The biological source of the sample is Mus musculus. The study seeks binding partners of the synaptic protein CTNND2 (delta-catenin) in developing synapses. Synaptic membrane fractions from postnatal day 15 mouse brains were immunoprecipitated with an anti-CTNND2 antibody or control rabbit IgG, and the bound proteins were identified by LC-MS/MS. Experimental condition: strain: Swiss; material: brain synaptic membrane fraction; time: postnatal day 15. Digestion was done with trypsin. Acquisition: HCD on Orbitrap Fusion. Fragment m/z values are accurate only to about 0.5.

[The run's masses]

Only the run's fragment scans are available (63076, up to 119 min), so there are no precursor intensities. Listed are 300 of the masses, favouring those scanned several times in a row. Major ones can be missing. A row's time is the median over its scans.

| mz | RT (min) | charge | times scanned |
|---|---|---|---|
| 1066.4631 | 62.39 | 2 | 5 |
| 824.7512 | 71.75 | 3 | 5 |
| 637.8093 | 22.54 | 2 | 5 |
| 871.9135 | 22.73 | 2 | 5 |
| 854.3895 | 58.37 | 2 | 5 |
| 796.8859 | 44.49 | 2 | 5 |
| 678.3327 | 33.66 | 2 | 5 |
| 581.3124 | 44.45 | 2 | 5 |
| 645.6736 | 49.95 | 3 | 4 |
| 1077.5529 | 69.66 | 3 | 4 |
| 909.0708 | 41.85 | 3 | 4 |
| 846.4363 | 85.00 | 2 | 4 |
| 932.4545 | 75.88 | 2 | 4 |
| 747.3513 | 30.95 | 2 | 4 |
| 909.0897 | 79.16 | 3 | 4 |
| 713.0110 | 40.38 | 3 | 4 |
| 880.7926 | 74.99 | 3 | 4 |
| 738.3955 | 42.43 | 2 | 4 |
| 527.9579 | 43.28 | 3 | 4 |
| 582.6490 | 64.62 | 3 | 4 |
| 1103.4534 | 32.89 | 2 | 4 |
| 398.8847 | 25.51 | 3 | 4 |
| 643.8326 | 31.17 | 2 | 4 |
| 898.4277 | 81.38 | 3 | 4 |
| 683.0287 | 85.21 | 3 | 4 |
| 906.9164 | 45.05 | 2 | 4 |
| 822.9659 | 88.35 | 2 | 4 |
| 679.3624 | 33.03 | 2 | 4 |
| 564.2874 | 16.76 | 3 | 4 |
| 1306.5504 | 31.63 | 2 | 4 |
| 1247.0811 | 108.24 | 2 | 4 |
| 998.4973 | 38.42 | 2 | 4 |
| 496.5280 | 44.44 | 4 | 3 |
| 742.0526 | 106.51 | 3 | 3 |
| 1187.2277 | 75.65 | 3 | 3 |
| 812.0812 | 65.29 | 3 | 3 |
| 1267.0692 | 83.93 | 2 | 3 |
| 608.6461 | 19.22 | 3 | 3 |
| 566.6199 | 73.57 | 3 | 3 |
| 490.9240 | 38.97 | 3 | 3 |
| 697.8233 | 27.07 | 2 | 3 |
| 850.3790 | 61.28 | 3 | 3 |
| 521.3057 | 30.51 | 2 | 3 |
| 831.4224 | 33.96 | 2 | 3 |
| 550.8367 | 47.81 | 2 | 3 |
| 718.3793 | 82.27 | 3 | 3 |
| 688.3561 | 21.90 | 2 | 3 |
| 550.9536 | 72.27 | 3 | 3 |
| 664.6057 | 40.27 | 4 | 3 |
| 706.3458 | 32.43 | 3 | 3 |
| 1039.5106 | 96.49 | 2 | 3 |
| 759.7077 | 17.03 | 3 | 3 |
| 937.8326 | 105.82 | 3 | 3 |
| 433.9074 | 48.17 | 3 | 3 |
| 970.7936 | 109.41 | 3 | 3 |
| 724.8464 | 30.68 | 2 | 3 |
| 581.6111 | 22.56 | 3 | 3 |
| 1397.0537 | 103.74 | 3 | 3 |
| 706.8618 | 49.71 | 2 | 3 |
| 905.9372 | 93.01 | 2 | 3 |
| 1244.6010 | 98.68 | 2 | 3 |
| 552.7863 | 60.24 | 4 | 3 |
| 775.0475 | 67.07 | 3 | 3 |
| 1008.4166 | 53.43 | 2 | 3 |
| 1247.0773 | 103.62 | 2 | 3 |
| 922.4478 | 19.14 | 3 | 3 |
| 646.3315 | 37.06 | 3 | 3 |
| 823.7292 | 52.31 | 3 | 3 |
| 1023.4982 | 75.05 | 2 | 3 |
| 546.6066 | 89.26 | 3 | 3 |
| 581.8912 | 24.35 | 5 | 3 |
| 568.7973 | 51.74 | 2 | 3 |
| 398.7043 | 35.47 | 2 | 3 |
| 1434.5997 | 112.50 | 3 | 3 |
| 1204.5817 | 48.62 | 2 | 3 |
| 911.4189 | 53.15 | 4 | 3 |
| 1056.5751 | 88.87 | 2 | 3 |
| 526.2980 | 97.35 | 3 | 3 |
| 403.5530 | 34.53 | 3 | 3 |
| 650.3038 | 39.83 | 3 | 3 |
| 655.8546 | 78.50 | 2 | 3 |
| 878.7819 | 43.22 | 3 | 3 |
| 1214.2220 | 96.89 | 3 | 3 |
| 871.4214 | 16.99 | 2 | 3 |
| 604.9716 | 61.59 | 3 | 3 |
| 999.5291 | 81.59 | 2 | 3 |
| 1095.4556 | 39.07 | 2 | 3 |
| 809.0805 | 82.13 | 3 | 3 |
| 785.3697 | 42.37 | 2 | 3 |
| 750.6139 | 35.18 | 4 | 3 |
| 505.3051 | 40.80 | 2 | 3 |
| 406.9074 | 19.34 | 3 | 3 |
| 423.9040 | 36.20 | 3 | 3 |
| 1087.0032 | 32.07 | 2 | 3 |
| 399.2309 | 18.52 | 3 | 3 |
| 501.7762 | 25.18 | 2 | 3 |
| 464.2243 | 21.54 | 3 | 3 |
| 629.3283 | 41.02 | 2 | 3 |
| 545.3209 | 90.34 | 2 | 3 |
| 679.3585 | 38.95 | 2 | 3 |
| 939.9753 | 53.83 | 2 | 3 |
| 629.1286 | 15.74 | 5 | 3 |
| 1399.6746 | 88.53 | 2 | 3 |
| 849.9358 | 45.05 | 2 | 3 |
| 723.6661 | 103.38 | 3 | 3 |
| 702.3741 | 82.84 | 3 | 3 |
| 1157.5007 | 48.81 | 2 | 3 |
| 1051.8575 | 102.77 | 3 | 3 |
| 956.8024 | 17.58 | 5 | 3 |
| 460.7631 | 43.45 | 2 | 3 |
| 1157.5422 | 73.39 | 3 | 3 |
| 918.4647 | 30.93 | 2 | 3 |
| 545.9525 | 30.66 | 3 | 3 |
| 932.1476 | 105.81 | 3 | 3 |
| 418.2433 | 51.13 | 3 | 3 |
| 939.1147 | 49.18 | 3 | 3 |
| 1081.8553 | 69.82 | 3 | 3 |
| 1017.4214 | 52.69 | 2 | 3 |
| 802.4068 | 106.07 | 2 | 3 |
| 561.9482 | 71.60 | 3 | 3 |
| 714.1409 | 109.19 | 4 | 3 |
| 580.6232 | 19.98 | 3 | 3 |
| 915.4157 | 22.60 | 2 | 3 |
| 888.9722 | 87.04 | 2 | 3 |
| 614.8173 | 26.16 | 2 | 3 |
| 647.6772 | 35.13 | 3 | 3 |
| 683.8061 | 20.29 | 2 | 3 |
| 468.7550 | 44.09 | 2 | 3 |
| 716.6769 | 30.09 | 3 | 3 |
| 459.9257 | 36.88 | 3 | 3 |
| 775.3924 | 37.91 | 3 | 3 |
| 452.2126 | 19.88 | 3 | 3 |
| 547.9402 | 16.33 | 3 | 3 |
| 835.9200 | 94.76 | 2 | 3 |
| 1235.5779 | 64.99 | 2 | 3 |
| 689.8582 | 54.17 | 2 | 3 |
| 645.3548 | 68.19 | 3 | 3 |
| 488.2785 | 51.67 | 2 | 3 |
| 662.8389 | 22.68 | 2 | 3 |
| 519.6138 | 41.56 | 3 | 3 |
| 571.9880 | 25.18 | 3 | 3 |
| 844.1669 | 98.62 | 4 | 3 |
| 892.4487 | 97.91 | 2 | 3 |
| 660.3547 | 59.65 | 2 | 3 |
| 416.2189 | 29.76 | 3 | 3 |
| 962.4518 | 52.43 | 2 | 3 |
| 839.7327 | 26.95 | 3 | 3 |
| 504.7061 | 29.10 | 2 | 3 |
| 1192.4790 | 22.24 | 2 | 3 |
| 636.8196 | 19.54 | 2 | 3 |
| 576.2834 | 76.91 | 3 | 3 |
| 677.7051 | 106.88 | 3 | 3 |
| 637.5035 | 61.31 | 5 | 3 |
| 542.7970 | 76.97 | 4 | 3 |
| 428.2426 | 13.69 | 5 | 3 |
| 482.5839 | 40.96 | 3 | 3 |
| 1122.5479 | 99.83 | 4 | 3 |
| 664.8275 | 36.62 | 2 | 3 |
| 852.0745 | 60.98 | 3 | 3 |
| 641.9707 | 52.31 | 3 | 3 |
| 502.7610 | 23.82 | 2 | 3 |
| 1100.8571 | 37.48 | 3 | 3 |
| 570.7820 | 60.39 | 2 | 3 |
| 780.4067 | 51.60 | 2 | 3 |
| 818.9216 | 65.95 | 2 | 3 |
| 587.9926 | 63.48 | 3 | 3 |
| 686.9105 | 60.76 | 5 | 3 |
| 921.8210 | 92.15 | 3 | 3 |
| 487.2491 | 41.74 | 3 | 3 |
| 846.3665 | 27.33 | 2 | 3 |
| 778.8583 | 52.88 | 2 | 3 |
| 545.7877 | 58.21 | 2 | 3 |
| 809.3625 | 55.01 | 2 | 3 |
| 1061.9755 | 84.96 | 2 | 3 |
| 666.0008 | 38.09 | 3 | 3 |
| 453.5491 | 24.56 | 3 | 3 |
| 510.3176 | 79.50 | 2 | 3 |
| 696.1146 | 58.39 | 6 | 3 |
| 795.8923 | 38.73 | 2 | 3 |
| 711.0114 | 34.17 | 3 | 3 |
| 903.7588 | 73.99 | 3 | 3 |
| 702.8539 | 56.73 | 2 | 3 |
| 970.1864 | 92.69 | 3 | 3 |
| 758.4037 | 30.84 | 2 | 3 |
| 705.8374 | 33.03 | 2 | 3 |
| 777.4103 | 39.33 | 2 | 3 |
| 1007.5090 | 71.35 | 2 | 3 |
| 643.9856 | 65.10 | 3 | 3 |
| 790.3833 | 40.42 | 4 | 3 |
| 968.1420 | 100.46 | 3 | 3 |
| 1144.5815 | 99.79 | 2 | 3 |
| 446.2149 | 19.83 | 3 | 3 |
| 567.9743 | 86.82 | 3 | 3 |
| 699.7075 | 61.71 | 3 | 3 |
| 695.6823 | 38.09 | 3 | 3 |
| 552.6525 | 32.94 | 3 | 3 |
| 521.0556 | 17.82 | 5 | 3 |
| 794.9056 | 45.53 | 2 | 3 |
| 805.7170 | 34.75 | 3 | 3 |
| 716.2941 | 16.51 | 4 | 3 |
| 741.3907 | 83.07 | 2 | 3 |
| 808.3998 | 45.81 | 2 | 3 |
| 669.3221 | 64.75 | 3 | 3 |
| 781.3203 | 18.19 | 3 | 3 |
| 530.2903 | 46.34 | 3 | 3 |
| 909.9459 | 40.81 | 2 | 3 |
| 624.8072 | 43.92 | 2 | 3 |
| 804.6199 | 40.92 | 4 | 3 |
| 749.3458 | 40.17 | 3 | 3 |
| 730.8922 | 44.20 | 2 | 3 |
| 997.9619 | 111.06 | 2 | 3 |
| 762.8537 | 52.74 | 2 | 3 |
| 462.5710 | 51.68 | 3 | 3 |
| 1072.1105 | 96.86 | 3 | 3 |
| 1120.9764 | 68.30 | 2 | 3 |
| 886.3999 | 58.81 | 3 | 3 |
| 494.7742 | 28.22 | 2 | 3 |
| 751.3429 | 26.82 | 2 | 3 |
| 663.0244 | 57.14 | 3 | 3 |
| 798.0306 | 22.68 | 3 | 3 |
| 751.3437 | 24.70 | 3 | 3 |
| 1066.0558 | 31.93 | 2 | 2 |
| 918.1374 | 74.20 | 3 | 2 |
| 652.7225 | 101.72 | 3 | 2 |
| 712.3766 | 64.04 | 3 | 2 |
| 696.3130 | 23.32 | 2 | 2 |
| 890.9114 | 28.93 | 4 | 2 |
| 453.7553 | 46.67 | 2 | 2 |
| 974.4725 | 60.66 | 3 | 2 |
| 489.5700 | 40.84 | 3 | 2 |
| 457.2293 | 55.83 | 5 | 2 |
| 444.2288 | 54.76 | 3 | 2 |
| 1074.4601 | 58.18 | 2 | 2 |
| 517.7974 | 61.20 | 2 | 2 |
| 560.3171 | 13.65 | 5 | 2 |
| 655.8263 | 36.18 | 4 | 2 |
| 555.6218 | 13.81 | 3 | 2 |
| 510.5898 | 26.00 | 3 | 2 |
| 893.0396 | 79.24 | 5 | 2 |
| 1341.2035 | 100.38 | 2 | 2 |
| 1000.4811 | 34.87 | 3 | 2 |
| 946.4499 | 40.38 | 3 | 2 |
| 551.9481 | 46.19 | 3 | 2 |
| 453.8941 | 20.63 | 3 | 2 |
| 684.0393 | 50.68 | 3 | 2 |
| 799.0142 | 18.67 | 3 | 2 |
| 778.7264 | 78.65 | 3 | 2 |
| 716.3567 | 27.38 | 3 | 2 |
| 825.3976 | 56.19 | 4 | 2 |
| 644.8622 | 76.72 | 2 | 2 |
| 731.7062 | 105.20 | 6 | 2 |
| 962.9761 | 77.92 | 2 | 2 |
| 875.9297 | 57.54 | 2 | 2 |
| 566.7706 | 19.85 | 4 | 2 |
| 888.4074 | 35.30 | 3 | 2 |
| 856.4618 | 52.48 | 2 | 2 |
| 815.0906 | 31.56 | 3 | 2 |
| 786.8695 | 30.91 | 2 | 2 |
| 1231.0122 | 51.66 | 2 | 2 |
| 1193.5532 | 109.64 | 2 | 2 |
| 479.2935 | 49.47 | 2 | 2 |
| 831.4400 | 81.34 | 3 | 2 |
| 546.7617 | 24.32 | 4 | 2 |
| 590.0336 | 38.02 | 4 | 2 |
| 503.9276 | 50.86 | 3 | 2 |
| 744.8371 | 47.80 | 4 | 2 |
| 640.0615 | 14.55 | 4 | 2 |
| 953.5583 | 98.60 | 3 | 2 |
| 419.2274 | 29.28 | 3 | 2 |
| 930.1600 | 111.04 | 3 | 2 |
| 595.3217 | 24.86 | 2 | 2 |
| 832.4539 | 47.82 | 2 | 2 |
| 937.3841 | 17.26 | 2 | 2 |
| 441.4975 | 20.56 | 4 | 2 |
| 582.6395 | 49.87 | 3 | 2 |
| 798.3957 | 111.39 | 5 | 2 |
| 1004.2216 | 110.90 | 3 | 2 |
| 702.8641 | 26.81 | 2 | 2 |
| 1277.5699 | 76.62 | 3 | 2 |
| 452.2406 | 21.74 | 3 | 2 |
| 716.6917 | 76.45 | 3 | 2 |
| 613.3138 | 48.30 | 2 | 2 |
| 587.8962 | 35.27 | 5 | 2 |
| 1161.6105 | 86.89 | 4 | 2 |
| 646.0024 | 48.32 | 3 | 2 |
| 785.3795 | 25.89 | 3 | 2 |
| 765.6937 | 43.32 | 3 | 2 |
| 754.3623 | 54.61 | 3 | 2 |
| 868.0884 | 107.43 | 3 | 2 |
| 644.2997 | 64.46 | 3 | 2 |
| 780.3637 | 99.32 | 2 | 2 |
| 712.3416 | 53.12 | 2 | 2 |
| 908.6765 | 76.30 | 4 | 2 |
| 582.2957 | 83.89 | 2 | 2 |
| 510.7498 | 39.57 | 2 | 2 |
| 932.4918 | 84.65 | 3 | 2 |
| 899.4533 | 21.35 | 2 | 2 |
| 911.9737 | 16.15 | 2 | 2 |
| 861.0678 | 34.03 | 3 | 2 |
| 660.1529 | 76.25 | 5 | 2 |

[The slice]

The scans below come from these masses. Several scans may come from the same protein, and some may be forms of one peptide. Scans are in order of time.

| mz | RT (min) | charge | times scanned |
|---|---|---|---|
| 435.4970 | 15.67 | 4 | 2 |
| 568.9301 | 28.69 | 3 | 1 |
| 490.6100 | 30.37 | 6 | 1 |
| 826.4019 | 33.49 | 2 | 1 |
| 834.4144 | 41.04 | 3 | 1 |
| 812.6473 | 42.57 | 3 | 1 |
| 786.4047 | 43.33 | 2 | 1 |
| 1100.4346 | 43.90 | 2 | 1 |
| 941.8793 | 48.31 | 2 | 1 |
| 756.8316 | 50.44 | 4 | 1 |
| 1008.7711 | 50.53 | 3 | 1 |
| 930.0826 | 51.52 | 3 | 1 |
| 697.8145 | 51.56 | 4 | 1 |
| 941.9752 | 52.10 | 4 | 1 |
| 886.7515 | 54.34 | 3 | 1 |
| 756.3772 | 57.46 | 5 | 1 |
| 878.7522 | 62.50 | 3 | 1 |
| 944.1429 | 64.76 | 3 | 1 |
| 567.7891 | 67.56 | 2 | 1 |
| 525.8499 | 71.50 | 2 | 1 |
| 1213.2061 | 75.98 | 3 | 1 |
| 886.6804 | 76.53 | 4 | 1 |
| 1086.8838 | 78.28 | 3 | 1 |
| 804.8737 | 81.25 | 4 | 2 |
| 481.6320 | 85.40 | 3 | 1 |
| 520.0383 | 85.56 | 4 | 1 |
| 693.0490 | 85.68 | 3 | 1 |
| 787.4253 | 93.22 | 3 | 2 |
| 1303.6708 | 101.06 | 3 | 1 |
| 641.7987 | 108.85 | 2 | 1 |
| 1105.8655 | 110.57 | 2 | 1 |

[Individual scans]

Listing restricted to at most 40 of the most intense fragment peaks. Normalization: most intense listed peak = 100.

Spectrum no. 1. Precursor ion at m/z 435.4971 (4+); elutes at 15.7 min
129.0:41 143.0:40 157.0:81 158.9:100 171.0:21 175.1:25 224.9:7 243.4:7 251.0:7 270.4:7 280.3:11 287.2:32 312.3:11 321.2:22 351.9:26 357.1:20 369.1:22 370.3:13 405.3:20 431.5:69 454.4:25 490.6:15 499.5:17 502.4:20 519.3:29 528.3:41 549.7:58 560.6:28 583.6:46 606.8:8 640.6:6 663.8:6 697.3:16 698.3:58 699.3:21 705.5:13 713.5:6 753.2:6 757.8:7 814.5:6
Peptide: RLSQRPAVEELERR, 99%
Assigned peaks: 129.0 is a1, 157.0 is y1-H2O, 175.1 is y1, 243.4 is b4 2+, 270.4 is b2, 287.2 is y4 2+, 321.2 is b5 2+, 351.9 is y5 2+, 357.1 is b3, 405.3 is b7 2+, 490.6 is y12 3+, 519.3 is b9 2+, 528.3 is y13 3+, 549.7 is y9 2+, 583.6 is b10 2+, 640.6 is b11 2+, 814.5 is y6-NH3

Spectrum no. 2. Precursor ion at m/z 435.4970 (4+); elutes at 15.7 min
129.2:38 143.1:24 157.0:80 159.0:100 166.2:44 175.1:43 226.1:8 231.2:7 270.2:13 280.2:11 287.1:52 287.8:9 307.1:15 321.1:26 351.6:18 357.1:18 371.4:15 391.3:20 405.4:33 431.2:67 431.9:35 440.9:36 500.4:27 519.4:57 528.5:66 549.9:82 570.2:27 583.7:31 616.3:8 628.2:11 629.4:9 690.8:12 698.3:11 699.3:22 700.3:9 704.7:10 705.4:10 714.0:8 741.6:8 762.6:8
The same precursor as scan 1 and at about the same time. Recurring here: scan 1's b2, b3, b7 2+, b9 2+, b10 2+, y1, y9 2+ and y13 3+.
Peptide: RLSQRPAVEELERR, 99%
Assigned peaks: 129.2 is a1, 157.0 is y1-H2O, 166.2 is y2 2+, 175.1 is y1, 270.2 is b2, 357.1 is b3, 405.4 is b7 2+, 431.2 is precursor-H2O 4+, 519.4 is b9 2+, 528.5 is y13 3+, 549.9 is y9 2+, 583.7 is b10 2+, 628.2 is y10 2+, 705.4 is b12 2+

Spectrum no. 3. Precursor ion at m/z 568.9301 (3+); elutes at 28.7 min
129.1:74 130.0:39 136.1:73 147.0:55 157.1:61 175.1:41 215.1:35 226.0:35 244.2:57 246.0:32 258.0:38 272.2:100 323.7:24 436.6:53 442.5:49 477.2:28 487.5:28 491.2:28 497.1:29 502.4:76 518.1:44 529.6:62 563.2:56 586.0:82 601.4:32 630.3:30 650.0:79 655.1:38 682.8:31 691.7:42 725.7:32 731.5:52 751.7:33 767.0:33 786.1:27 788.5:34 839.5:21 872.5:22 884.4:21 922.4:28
Peptide: EEAQGWMGQAVQGGTR, 65%
Assigned peaks: 157.1 is y1-H2O, 175.1 is y1, 497.1 is b5-H2O, 518.1 is y5, 563.2 is precursor-H2O 3+, 788.5 is y15 2+

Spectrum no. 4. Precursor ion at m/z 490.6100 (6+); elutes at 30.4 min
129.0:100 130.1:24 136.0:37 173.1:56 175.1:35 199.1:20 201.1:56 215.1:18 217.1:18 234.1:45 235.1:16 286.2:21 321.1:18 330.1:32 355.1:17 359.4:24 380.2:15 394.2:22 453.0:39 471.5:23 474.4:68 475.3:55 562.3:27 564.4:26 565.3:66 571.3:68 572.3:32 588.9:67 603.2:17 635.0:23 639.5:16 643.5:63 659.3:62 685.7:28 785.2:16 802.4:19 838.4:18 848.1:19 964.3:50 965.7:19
Peptide: AEGTDIPTVKPLKPRPEPPKKPSNWR, 90%
Assigned peaks: 173.1 is a2, 175.1 is y1, 201.1 is b2, 394.2 is y6 2+, 474.4 is b5, 475.3 is y3, 562.3 is y4, 643.5 is y16 3+ or b18 3+, 659.3 is y5, 685.7 is y17 3+, 785.2 is y20 3+, 802.4 is b15 2+, 964.3 is y16 2+ or b18 2+

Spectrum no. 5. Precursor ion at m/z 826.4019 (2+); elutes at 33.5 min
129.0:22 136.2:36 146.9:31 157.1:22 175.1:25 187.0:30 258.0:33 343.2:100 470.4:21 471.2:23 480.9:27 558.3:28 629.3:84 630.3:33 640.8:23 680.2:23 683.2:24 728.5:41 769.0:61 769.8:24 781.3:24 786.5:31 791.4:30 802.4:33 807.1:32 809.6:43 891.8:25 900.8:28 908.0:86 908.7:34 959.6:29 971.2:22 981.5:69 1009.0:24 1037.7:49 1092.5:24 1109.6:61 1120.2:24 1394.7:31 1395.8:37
Peptide: unassigned

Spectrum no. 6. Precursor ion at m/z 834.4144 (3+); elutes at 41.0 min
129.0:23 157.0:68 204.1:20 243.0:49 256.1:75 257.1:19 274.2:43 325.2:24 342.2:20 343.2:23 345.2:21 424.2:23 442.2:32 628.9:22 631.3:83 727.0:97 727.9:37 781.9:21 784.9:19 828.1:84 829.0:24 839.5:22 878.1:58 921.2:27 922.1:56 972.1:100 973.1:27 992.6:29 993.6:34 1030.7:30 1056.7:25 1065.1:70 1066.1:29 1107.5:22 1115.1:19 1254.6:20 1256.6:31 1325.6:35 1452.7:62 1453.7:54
Peptide: SSVVSVTSSSQPVTCNVAHPATNTK, 90%
Assigned peaks: 129.0 is y1-H2O, 157.0 is b2-H2O, 256.1 is b3-H2O, 274.2 is b3, 345.2 is y3-NH3 or a4, 442.2 is b5-H2O, 628.9 is y12 2+, 631.3 is y6, 727.0 is y14 2+, 781.9 is y15-H2O 2+, 839.5 is y8, 878.1 is y17 2+, 972.1 is y19 2+, 1065.1 is y21 2+, 1256.6 is y12, 1452.7 is y14, 1453.7 is y14 isotope

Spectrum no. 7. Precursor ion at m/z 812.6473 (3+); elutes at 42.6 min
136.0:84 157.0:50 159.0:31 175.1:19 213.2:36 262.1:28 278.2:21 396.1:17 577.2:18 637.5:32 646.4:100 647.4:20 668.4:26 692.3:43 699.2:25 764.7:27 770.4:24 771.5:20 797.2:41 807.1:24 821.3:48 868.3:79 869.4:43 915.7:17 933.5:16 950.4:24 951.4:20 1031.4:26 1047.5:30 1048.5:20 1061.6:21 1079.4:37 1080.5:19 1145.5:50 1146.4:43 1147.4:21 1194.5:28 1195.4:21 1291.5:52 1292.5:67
Peptide: RAS[Phospho]VCAEAYNPDEEEDDAESR, 95%
Assigned peaks: 136.0 is imm(Y), 175.1 is y1, 262.1 is y2, 396.1 is b4-H3PO4, 577.2 is y5, 646.4 is y11 2+, 668.4 is b6, 692.3 is y6, 699.2 is b7-H3PO4, 770.4 is b8-H3PO4, 797.2 is b7, 821.3 is y7, 868.3 is b8, 869.4 is b8 isotope, 933.5 is b9-H3PO4, 950.4 is y8, 1031.4 is b9, 1047.5 is b10-H3PO4, 1048.5 is b10-H3PO4 isotope, 1079.4 is y9, 1080.5 is y9 isotope, 1145.5 is b10, 1146.4 is b10 isotope, 1194.5 is y10, 1195.4 is y10 isotope, 1291.5 is y11

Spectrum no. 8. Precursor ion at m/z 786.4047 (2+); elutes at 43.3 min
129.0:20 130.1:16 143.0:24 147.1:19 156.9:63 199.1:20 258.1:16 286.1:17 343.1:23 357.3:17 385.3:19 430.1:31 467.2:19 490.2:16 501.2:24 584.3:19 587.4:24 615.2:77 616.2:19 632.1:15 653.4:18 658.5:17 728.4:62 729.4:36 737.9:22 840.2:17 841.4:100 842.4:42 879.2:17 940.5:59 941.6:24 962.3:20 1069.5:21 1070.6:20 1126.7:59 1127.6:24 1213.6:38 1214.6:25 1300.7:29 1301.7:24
Peptide: AAESSGEVLINASPAR, 99%
Assigned peaks: 143.0 is b2, 156.9 is y1-H2O, 343.1 is y3, 430.1 is y4, 501.2 is y5, 615.2 is y6, 616.2 is y6 isotope, 632.1 is b7, 728.4 is y7, 729.4 is y7 isotope, 841.4 is y8, 842.4 is y8 isotope, 940.5 is y9, 941.6 is y9 isotope, 1069.5 is y10, 1126.7 is y11, 1127.6 is y11 isotope, 1213.6 is y12, 1214.6 is y12 isotope, 1300.7 is y13, 1301.7 is y13 isotope

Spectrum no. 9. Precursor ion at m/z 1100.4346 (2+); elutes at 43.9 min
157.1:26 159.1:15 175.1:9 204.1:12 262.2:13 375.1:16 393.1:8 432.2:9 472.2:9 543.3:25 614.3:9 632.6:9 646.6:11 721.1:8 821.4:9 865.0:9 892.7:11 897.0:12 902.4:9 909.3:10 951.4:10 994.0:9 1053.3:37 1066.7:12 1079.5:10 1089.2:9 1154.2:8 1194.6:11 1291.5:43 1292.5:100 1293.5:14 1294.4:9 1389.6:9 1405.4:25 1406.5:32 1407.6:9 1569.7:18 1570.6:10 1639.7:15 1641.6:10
Relative to scan 7, this peptide measures about 236.07 Da lighter. The peaks in common include scan 7's y1, y2, y7, y9, y10 and y11. Moved by the same mass: that scan's b6 to 432.2 (b5 here), b10 to 909.3 (b9 here).
Peptide: ASVCAEAYNPDEEEDDAESR, 99%
Assigned peaks: 157.1 is y1-H2O, 159.1 is b2, 175.1 is y1, 262.2 is y2, 432.2 is b5, 543.3 is b6-H2O, 614.3 is b7-H2O, 821.4 is y7, 909.3 is b9, 1079.5 is y9, 1194.6 is y10, 1291.5 is y11, 1405.4 is y12, 1639.7 is y14

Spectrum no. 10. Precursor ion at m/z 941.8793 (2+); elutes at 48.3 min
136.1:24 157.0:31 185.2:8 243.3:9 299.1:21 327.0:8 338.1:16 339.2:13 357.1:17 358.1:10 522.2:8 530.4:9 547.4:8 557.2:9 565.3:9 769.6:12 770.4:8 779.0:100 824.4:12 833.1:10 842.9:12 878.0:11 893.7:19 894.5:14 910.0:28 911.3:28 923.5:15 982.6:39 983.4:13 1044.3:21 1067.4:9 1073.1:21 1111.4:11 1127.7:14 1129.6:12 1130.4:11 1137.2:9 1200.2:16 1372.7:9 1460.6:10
Peptide: YYPSGDAFASGSDDATCR, 90%
Assigned peaks: 157.0 is y1-H2O, 299.1 is a2, 327.0 is b2, 547.4 is y5-H2O, 565.3 is y5, 779.0 is y16 2+, 824.4 is y8, 894.5 is y9-NH3, 911.3 is y9, 982.6 is y10, 983.4 is y10 isotope, 1111.4 is y11-H2O, 1129.6 is y11, 1372.7 is y14

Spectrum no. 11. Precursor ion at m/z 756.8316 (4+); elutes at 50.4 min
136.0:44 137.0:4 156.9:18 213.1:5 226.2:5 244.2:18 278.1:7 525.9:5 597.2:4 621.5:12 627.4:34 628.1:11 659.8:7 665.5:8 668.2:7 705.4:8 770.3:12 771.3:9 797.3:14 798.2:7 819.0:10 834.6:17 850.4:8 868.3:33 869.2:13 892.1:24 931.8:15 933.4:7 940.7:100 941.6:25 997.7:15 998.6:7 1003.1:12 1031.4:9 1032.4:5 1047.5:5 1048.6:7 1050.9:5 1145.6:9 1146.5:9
Relative to scan 7, the neutral mass is about 588.38 Da heavier. Recurring here: scan 7's b6, b7, b8, b9 and b10. Moved by the same mass, divided by the ion's charge: scan 7's y11 2+ to 940.7 (y16 2+ here).
Peptide: RAS[Phospho]VCAEAYNPDEEEDDAESRIIHPK, 95%
Assigned peaks: 136.0 is imm(Y), 226.2 is y2-H2O, 244.2 is y2, 525.9 is y9 2+, 597.2 is b5, 627.4 is y16 3+, 665.5 is y17 3+, 668.2 is b6, 705.4 is y12 2+, 770.3 is b8-H3PO4 or y13 2+, 797.3 is b7, 798.2 is b7 isotope, 834.6 is y14 2+, 868.3 is b8, 869.2 is b8 isotope, 892.1 is y15 2+, 933.4 is b9-H3PO4, 940.7 is y16 2+, 997.7 is y17 2+, 1031.4 is b9, 1032.4 is b9 isotope, 1047.5 is b10-H3PO4, 1145.6 is b10

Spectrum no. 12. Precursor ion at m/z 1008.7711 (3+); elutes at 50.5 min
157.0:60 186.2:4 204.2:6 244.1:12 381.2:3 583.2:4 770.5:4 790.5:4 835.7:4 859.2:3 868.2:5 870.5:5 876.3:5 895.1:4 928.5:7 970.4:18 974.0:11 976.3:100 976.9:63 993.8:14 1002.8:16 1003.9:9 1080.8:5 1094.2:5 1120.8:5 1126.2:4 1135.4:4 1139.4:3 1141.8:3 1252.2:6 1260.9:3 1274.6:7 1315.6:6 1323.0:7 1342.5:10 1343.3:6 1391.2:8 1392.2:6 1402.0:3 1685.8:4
Peptide: RAS[Phospho]VCAEAYNPDEEEDDAESRIIHPK, 40%
Assigned peaks: 244.1 is y2, 381.2 is y3, 868.2 is b8, 895.1 is b24-H3PO4 3+, 976.3 is precursor-H3PO4 3+, 1002.8 is precursor-H2O 3+, 1315.6 is y23 2+, 1342.5 is b24-H3PO4 2+

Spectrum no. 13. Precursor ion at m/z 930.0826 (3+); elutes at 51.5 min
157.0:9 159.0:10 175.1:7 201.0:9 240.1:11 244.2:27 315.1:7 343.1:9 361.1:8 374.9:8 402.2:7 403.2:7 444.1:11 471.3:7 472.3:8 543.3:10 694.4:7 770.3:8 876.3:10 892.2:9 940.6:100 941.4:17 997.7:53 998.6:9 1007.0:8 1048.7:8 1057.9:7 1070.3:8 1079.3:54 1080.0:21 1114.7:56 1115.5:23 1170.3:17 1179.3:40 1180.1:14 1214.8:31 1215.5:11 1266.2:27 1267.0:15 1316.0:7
Compared with scan 11, the neutral mass is about 236.07 Da lighter. Shared peaks include that scan's y2, y15 2+, y16 2+ and y17 2+. Shifted by that mass: scan 11's b5 to 361.1 (b4 here).
Peptide: ASVCAEAYNPDEEEDDAESRIIHPK, 90%
Assigned peaks: 159.0 is b2, 240.1 is b3-H2O, 244.2 is y2, 343.1 is b4-H2O, 361.1 is b4, 543.3 is b6-H2O, 770.3 is y13 2+, 892.2 is y15 2+, 940.6 is y16 2+, 997.7 is y17 2+, 1070.3 is y18-H2O 2+, 1079.3 is y18 2+, 1114.7 is y19 2+, 1170.3 is y20-H2O 2+ or y20-NH3 2+, 1179.3 is y20 2+, 1214.8 is y21 2+, 1266.2 is y22 2+, 1316.0 is y23 2+

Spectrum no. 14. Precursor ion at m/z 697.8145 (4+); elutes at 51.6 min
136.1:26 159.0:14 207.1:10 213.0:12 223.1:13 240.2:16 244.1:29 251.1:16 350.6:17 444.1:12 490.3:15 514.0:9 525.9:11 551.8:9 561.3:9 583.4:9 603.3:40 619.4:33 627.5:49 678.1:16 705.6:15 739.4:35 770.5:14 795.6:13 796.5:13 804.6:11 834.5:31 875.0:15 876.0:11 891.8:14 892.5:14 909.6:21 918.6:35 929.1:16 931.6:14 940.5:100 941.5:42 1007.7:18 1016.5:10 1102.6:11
The same neutral mass as scan 13, in a different charge state and at about the same time. Shared peaks include scan 13's b2, y2, y15 2+ and y16 2+.
Peptide: ASVCAEAYNPDEEEDDAESRIIHPK, 99%
Assigned peaks: 136.1 is imm(Y), 159.0 is b2, 240.2 is b3-H2O, 244.1 is y2, 490.3 is y8 2+, 525.9 is y9 2+, 561.3 is b6, 583.4 is y10 2+, 627.5 is y16 3+, 705.6 is y12 2+, 834.5 is y14 2+, 891.8 is y15 2+, 931.6 is y16-H2O 2+, 940.5 is y16 2+

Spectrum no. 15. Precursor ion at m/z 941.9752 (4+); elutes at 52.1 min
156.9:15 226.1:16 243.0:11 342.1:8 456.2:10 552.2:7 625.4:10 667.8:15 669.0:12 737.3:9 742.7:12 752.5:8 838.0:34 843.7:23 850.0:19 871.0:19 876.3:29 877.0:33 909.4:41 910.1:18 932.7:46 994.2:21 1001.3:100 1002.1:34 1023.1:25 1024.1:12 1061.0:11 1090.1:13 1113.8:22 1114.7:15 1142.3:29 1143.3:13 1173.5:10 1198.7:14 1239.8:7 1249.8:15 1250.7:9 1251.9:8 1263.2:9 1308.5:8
Peptide: GSPGSIQGTPCPGTQLGPQPAASPSQLPADQSPHTLRK isolated at M+1, 55%
Assigned peaks: 625.4 is y11 2+, 667.8 is y19 3+, 742.7 is y21 3+, 838.0 is y15 2+, 994.2 is y29 3+, 1001.3 is y19 2+, 1113.8 is y21 2+, 1142.3 is y22 2+, 1198.7 is y23 2+, 1249.8 is y11, 1250.7 is y11 isotope, 1263.2 is y24 2+

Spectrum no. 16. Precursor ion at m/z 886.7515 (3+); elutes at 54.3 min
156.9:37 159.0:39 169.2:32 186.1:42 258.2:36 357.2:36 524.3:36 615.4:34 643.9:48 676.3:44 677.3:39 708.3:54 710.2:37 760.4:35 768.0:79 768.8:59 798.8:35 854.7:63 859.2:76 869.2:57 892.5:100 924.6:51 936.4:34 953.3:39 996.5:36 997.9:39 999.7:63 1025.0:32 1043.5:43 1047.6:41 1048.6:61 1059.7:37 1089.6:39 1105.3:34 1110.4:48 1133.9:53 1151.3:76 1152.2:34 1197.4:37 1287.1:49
Peptide: IDQPSAGDASGAPAVWSHGYTEASGVK, 60%
Assigned peaks: 357.2 is b3, 854.7 is y8, 859.2 is y17 2+, 999.7 is b11, 1048.6 is y10, 1059.7 is y22 2+

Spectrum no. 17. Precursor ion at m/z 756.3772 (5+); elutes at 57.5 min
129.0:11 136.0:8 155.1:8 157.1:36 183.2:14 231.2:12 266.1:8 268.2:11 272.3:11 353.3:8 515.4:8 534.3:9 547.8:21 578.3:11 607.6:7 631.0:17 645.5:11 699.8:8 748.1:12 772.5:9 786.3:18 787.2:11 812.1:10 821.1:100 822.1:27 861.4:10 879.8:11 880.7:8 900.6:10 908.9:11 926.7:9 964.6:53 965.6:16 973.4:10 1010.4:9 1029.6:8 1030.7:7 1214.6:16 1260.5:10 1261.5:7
Peptide: KHPFYTSPALFMANHGQPIPGLISYSHHATGSADK, 90%
Assigned peaks: 129.0 is y1-H2O, 136.0 is imm(Y), 266.1 is b2, 515.4 is b9 2+, 578.3 is y6, 631.0 is y12 2+, 645.5 is b11 2+, 772.5 is y15 2+, 786.3 is y8, 787.2 is y8 isotope, 821.1 is y16 2+, 861.4 is b7, 879.8 is y25 3+, 900.6 is b16 2+, 964.6 is b17 2+, 973.4 is y28 3+, 1010.4 is y10, 1029.6 is b9, 1260.5 is y12, 1261.5 is y12 isotope

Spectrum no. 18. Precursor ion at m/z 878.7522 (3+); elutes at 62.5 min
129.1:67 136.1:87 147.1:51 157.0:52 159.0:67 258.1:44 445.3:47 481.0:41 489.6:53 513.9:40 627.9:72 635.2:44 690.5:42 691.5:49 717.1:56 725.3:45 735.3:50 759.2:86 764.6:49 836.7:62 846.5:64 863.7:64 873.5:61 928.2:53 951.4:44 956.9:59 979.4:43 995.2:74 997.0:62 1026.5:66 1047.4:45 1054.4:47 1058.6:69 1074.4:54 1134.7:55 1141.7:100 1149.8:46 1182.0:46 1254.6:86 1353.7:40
Peptide: KDQDTFTAASSQVLDFDEKTMQK isolated at M+1, 99%
Assigned peaks: 129.1 is y1-H2O, 147.1 is y1, 513.9 is y8 2+, 635.2 is y5, 690.5 is b13 2+, 735.3 is b6, 764.6 is y6, 1026.5 is y8, 1074.4 is y19 2+, 1141.7 is y9, 1254.6 is y10, 1353.7 is y11

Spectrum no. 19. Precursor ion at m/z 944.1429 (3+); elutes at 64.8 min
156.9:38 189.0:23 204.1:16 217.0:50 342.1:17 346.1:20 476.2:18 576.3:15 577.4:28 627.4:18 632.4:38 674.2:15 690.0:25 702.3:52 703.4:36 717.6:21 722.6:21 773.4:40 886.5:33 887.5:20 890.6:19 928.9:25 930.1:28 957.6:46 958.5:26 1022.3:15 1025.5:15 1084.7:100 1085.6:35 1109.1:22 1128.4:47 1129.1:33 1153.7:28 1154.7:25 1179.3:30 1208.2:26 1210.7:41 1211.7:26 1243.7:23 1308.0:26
Peptide: SEEETSPLVTHQNPAGPVAIAPELESK, 99%
Assigned peaks: 189.0 is a2, 217.0 is b2, 346.1 is b3, 476.2 is y4, 576.3 is b5, 577.4 is y11 2+, 632.4 is y13-H2O 2+, 690.0 is y14 2+, 702.3 is y6, 773.4 is y7, 886.5 is y8, 887.5 is y8 isotope, 928.9 is b18-H2O 2+ or b18-NH3 2+, 930.1 is y18 2+, 957.6 is y9, 958.5 is y9 isotope, 1084.7 is y21 2+, 1128.4 is y22 2+, 1153.7 is y11, 1154.7 is y11 isotope, 1210.7 is y12 or b11, 1308.0 is y25 2+

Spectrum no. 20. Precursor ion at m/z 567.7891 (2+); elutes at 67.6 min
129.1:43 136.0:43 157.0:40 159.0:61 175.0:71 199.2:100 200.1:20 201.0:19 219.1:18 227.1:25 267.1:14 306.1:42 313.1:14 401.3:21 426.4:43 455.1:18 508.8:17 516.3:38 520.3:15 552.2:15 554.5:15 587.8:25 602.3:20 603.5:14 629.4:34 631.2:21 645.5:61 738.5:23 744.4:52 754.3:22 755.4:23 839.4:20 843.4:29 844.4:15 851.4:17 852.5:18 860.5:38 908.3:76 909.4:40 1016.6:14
Peptide: LLGPCMEIMK, 99%
Assigned peaks: 129.1 is y1-H2O, 199.2 is a2, 227.1 is b2, 426.4 is y7 2+, 520.3 is y4, 744.4 is b7, 754.3 is y6, 839.4 is b8-H2O, 851.4 is y7, 908.3 is y8, 909.4 is y8 isotope

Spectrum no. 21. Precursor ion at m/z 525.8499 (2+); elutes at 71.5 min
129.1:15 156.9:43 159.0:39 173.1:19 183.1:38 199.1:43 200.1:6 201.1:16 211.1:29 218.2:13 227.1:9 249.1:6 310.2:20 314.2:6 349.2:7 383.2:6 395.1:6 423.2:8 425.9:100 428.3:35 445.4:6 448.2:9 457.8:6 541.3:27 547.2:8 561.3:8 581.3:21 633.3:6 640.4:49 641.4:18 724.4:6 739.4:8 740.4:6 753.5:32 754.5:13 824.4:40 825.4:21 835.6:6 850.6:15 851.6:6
Peptide: LSPLVLPIAK, 99%
Assigned peaks: 129.1 is y1-H2O, 173.1 is a2, 183.1 is b2-H2O, 201.1 is b2, 218.2 is y2, 314.2 is y3-NH3, 383.2 is a4, 425.9 is y8 2+, 428.3 is y4, 541.3 is y5, 640.4 is y6, 641.4 is y6 isotope, 753.5 is y7, 754.5 is y7 isotope, 850.6 is y8, 851.6 is y8 isotope

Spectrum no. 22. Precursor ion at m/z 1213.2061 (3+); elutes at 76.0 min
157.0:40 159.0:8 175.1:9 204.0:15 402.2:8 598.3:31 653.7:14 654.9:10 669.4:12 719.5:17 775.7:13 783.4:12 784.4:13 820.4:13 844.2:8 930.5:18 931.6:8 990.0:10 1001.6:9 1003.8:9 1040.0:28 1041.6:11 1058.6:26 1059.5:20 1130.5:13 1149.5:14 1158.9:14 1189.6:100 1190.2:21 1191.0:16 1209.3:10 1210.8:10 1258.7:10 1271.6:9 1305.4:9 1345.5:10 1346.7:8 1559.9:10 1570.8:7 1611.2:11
Peptide: GVNFAEEPMRSDSEN[Deamidated]GEEEEAAEAGAFNAPVINR, 45%; else GVN[Deamidated]FAEEPMRSDSENGEEEEAAEAGAFNAPVINR, 15%; else GVNFAEEPMRSDSENGEEEEAAEAGAFNAPVINR isolated at M+1, 10%; else GVNFAEEPMRSDSENGEEEEAAEAGAFN[Deamidated]APVINR, 5%
Assigned peaks for the first candidate: 157.0 is b2, 175.1 is y1, 402.2 is y3, 598.3 is y5, 669.4 is y6, 775.7 is b14 2+, 783.4 is y7, 844.2 is b8, 930.5 is y8, 931.6 is y8 isotope, 1001.6 is y9, 1058.6 is y10, 1059.5 is y10 isotope, 1210.8 is y23 2+, 1258.7 is y12, 1345.5 is b26-H2O 2+, 1611.2 is y30 2+

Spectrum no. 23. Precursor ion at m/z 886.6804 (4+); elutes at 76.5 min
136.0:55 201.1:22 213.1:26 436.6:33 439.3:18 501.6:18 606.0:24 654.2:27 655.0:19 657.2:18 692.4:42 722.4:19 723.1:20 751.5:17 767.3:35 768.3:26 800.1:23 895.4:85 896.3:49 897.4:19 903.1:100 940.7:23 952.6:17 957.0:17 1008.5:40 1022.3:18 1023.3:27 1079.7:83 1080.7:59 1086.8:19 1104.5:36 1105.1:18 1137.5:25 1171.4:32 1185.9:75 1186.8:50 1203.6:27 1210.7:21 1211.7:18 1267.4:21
Peptide: GLDQALKEGGKLPPPPPPSYDPDYIQCPYCQR isolated at M+1, 70%
Assigned peaks: 136.0 is imm(Y), 606.0 is b12 2+, 751.5 is b15 2+, 800.1 is b16 2+, 895.4 is b9-NH3, 896.3 is b9-NH3 isotope, 940.7 is b19 2+, 952.6 is b10-NH3, 1022.3 is b20 2+, 1079.7 is b21 2+, 1086.8 is y29 3+, 1185.9 is b23 2+, 1210.7 is b12, 1211.7 is b12 isotope, 1267.4 is b24 2+

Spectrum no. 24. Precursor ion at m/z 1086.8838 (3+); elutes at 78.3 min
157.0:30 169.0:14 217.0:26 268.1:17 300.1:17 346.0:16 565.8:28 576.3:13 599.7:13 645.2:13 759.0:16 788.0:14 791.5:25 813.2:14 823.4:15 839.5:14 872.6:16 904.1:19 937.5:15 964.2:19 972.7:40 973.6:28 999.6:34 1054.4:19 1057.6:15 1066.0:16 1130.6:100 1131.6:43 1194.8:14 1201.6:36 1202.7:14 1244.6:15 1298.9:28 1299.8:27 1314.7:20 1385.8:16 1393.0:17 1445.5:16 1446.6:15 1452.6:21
Relative to scan 19, this peptide measures about 428.22 Da heavier. Shared peaks include scan 19's b2, b3 and b5. Shifted by that mass, divided by the ion's charge: that scan's y6 to 1130.6 (y10 here), y7 to 1201.6 (y11 here), y8 to 1314.7 (y12 here), y9 to 1385.8 (y13 here), y14 2+ to 904.1 (y18 2+ here).
Peptide: SEEETSPLVTHQNPAGPVAIAPELESKESVL, 90%
Assigned peaks: 217.0 is b2, 300.1 is y3-H2O, 346.0 is b3, 565.8 is y10 2+, 576.3 is b5, 645.2 is b6-H2O or y6-NH3, 791.5 is y7 or y15 2+, 839.5 is b16 2+, 904.1 is y18 2+, 937.5 is b18 2+, 964.2 is b19-H2O 2+, 972.7 is b19 2+, 1130.6 is y10, 1131.6 is y10 isotope, 1201.6 is y11, 1202.7 is y11 isotope, 1298.9 is y25 2+, 1314.7 is y12, 1385.8 is y13, 1393.0 is y27 2+, 1452.6 is b13

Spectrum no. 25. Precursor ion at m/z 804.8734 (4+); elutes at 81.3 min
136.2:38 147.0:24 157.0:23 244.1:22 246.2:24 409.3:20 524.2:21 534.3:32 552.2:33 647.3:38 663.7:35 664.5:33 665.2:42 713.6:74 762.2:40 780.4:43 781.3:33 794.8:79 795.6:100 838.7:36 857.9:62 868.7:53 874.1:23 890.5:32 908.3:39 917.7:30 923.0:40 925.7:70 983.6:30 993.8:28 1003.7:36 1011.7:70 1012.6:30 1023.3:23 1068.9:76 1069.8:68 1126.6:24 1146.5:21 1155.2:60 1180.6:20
Peptide: EGEHVIDQGDDGDNFYVIDRGTFDIYVK, 99%
Assigned peaks: 136.2 is imm(Y), 147.0 is y1, 246.2 is y2, 409.3 is y3, 524.2 is a5, 552.2 is b5, 665.2 is b6, 780.4 is b7, 868.7 is y14 2+, 908.3 is b8, 925.7 is y15 2+, 993.8 is b18-H2O 2+ or b18-NH3 2+, 1011.7 is y17 2+, 1068.9 is y18 2+, 1126.6 is y19 2+, 1146.5 is y20-NH3 2+ or y20-H2O 2+, 1155.2 is y20 2+

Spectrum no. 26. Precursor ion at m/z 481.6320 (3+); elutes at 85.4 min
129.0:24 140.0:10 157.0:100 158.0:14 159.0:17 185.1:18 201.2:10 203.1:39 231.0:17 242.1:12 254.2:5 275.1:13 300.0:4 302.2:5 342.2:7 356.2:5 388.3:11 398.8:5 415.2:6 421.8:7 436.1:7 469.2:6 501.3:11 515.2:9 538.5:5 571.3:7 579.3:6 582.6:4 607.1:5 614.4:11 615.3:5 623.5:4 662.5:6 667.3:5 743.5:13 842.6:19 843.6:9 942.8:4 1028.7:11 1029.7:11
Peptide: TEALSVVELLLKK, 99%
Assigned peaks: 129.0 is y1-H2O, 203.1 is a2, 231.0 is b2, 275.1 is y2, 302.2 is b3, 388.3 is y3, 415.2 is b4, 421.8 is y7 2+, 501.3 is y4, 515.2 is y9 2+, 571.3 is y10 2+, 607.1 is y11 2+, 614.4 is y5, 615.3 is y5 isotope, 662.5 is y12-H2O 2+, 743.5 is y6, 842.6 is y7, 843.6 is y7 isotope, 1028.7 is y9

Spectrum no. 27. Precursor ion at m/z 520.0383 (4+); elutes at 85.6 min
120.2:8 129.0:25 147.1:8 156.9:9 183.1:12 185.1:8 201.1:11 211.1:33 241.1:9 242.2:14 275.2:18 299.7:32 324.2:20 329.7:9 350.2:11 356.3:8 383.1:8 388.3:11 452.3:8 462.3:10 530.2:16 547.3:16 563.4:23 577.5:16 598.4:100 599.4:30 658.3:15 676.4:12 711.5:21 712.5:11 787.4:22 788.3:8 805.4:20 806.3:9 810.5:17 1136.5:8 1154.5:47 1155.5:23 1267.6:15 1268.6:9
Peptide: EDRFQEFSDIVIPLIKK, 99%
Assigned peaks: 120.2 is imm(F), 147.1 is y1, 201.1 is b3 2+, 275.2 is y2, 299.7 is y5 2+, 356.3 is y6 2+, 383.1 is b3-H2O, 388.3 is y3, 462.3 is y8 2+, 530.2 is b4-H2O, 563.4 is y10 2+, 598.4 is y5, 599.4 is y5 isotope, 658.3 is b5-H2O, 676.4 is b5, 711.5 is y6, 712.5 is y6 isotope, 787.4 is b6-H2O, 805.4 is b6, 806.3 is b6 isotope, 810.5 is y7, 1136.5 is b9-H2O, 1154.5 is b9, 1155.5 is b9 isotope, 1267.6 is b10, 1268.6 is b10 isotope

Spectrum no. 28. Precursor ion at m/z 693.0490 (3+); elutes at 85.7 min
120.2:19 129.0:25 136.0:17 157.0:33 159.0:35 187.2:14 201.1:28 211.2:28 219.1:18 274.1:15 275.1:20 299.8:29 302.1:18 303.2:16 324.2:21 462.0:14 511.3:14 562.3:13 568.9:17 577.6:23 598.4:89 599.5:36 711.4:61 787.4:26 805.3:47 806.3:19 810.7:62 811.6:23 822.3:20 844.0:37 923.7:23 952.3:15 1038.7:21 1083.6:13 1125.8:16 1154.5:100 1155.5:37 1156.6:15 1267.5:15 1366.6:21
The same neutral mass as scan 27, in a different charge state and at about the same time. Recurring here: scan 27's b6, b9, b10, y2, y5, y5 2+, y6 and y7.
Peptide: EDRFQEFSDIVIPLIKK, 99%
Assigned peaks: 120.2 is imm(F), 129.0 is y1-H2O, 201.1 is b3 2+, 275.1 is y2, 299.8 is y5 2+, 568.9 is b9-H2O 2+, 577.6 is b9 2+, 598.4 is y5, 599.5 is y5 isotope, 711.4 is y6, 787.4 is b6-H2O, 805.3 is b6, 806.3 is b6 isotope, 810.7 is y7, 811.6 is y7 isotope, 923.7 is y8, 952.3 is b7, 1038.7 is y9, 1125.8 is y10, 1154.5 is b9, 1155.5 is b9 isotope, 1267.5 is b10, 1366.6 is b11

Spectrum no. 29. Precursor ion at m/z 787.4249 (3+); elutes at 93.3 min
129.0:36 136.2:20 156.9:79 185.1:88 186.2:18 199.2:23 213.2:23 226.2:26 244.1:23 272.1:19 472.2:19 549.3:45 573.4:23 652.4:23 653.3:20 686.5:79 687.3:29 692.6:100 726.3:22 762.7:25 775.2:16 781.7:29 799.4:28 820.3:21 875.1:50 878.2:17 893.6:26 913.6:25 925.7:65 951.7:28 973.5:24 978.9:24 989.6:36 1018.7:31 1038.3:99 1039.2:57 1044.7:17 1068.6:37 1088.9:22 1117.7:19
Peptide: AGPSFDFPKTPSSQNLLTLLAR, 90%
Assigned peaks: 129.0 is b2, 226.2 is b3, 472.2 is y4, 573.4 is y5 or b11 2+, 686.5 is y6, 687.3 is y6 isotope, 799.4 is y7, 820.3 is y15 2+, 893.6 is y16 2+, 913.6 is y8

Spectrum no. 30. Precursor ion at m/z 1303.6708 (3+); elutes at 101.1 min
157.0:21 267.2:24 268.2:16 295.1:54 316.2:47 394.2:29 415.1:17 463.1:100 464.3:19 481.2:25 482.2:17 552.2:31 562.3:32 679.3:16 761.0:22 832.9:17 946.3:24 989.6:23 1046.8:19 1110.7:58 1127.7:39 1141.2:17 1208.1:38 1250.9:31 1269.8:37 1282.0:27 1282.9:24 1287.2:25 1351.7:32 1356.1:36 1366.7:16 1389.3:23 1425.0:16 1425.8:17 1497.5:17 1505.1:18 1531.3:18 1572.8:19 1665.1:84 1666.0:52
Peptide: FFVSVPGNVLATLN[Deamidated]GSVLDSPSEGPGPAAPAADAEGQKLK, 60%; else FFVSVPGN[Deamidated]VLATLNGSVLDSPSEGPGPAAPAADAEGQKLK, 15%; else FFVSVPGNVLATLNGSVLDSPSEGPGPAAPAADAEGQKLK isolated at M+1, 15%
Assigned peaks for the first candidate: 267.2 is a2, 295.1 is b2, 394.2 is b3, 463.1 is b4-H2O, 464.3 is b4-H2O isotope, 481.2 is b4, 562.3 is b5-H2O, 761.0 is y16 2+, 946.3 is y20 2+, 989.6 is y21 2+, 1046.8 is y22 2+, 1110.7 is y35 3+, 1127.7 is y11, 1269.8 is y13, 1356.1 is b28 2+, 1366.7 is y14, 1425.0 is y30 2+, 1531.3 is y32 2+, 1665.1 is y35 2+

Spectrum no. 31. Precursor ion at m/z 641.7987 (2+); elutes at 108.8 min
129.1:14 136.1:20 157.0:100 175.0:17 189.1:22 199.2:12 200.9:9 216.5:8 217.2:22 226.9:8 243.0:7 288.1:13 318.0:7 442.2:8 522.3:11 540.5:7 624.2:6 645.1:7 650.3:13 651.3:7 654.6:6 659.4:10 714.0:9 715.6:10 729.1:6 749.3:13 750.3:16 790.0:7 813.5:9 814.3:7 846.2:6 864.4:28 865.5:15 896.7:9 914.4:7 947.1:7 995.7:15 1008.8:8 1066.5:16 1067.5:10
Peptide: CLAMDVQAFER, 99%
Assigned peaks: 157.0 is y1-H2O, 175.0 is y1, 189.1 is a2, 217.2 is b2, 288.1 is b3, 522.3 is y4, 650.3 is y5, 749.3 is y6, 864.4 is y7, 865.5 is y7 isotope, 1066.5 is y9, 1067.5 is y9 isotope

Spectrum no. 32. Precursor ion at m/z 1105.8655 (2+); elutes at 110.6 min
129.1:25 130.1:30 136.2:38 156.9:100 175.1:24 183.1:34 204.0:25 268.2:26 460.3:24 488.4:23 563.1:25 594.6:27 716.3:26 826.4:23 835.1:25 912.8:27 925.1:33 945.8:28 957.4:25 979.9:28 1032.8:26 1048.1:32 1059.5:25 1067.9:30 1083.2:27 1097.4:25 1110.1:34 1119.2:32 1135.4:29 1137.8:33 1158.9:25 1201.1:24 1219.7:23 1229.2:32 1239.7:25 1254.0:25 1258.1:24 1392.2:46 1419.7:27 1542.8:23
Peptide: unidentified

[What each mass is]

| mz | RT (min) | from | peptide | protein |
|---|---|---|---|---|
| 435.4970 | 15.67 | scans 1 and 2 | RLSQRPAVEELERR | Phactr3 |
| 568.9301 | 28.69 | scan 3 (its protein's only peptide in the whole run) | EEAQGWMGQAVQGGTR (uncertain) | Rnf112, if the peptide is right (rests on one peptide) |
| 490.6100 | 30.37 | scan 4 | AEGTDIPTVKPLKPRPEPPKKPSNWR | Zc2hc1a |
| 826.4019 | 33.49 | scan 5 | unknown | - |
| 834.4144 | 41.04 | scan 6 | SSVVSVTSSSQPVTCNVAHPATNTK | - |
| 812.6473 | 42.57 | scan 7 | RAS[Phospho]VCAEAYNPDEEEDDAESR | Prkar2b |
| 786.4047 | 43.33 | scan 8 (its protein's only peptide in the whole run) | AAESSGEVLINASPAR | Iqsec3 (rests on one peptide) |
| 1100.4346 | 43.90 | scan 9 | ASVCAEAYNPDEEEDDAESR | Prkar2b |
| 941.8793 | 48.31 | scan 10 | YYPSGDAFASGSDDATCR | Gnb5 |
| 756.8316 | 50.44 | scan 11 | RAS[Phospho]VCAEAYNPDEEEDDAESRIIHPK | Prkar2b |
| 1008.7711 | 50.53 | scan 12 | RAS[Phospho]VCAEAYNPDEEEDDAESRIIHPK (only a guess) | Prkar2b, if the peptide is right |
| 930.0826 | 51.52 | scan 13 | ASVCAEAYNPDEEEDDAESRIIHPK | Prkar2b |
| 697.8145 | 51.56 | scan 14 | ASVCAEAYNPDEEEDDAESRIIHPK | Prkar2b |
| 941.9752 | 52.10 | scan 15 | GSPGSIQGTPCPGTQLGPQPAASPSQLPADQSPHTLRK isolated at M+1 (uncertain) | Arhgap44, if the peptide is right |
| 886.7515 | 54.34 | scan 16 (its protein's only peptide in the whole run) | IDQPSAGDASGAPAVWSHGYTEASGVK (uncertain) | Phlpp1, if the peptide is right (rests on one peptide) |
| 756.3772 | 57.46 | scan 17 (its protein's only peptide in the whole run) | KHPFYTSPALFMANHGQPIPGLISYSHHATGSADK | Gphn (rests on one peptide) |
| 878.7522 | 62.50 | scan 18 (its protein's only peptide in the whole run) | KDQDTFTAASSQVLDFDEKTMQK isolated at M+1 | Gdf10 (rests on one peptide) |
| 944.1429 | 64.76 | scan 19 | SEEETSPLVTHQNPAGPVAIAPELESK | Slc1a4 |
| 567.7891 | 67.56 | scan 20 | LLGPCMEIMK | Prkar2b |
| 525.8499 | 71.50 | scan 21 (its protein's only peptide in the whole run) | LSPLVLPIAK | Myo16 (rests on one peptide) |
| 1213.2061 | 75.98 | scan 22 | GVNFAEEPMRSDSEN[Deamidated]GEEEEAAEAGAFNAPVINR (only a guess) | Prkar2b, if the peptide is right |
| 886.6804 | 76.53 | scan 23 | GLDQALKEGGKLPPPPPPSYDPDYIQCPYCQR isolated at M+1 (uncertain) | Zc2hc1a, if the peptide is right |
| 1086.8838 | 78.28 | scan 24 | SEEETSPLVTHQNPAGPVAIAPELESKESVL | Slc1a4 |
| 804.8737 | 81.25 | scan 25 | EGEHVIDQGDDGDNFYVIDRGTFDIYVK | Prkar2b |
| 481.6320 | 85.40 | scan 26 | TEALSVVELLLKK | Ecpas |
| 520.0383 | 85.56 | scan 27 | EDRFQEFSDIVIPLIKK | Ecpas |
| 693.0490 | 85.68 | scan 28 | EDRFQEFSDIVIPLIKK | Ecpas |
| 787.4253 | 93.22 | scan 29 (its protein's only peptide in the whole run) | AGPSFDFPKTPSSQNLLTLLAR | Ulk1 (rests on one peptide) |
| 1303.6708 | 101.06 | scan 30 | FFVSVPGNVLATLN[Deamidated]GSVLDSPSEGPGPAAPAADAEGQKLK (uncertain) | Mapk8ip3 |
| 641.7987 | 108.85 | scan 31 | CLAMDVQAFER | Prkar2b |
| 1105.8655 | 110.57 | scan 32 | unknown | - |

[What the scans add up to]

- Scans 7, 9, 11, 13, 14, 20, 25 and 31: 7 peptides of cAMP-dependent protein kinase type II-beta regulatory subunit (Prkar2b, P31324). These scans cover residues 110-135, 175-202 and 371-391 of its 416 residues. Scans 12 and 22 may belong here too.
- Scans 19 and 24: 2 peptides of Neutral amino acid transporter A (Slc1a4, O35874). These scans cover residues 502-532 of its 532 residues.
- Scans 26, 27 and 28: 2 peptides of Proteasome adapter and scaffold protein ECM29 (Ecpas, Q6PDI5). These scans cover residues 1643-1659 and 1780-1792 of its 1840 residues.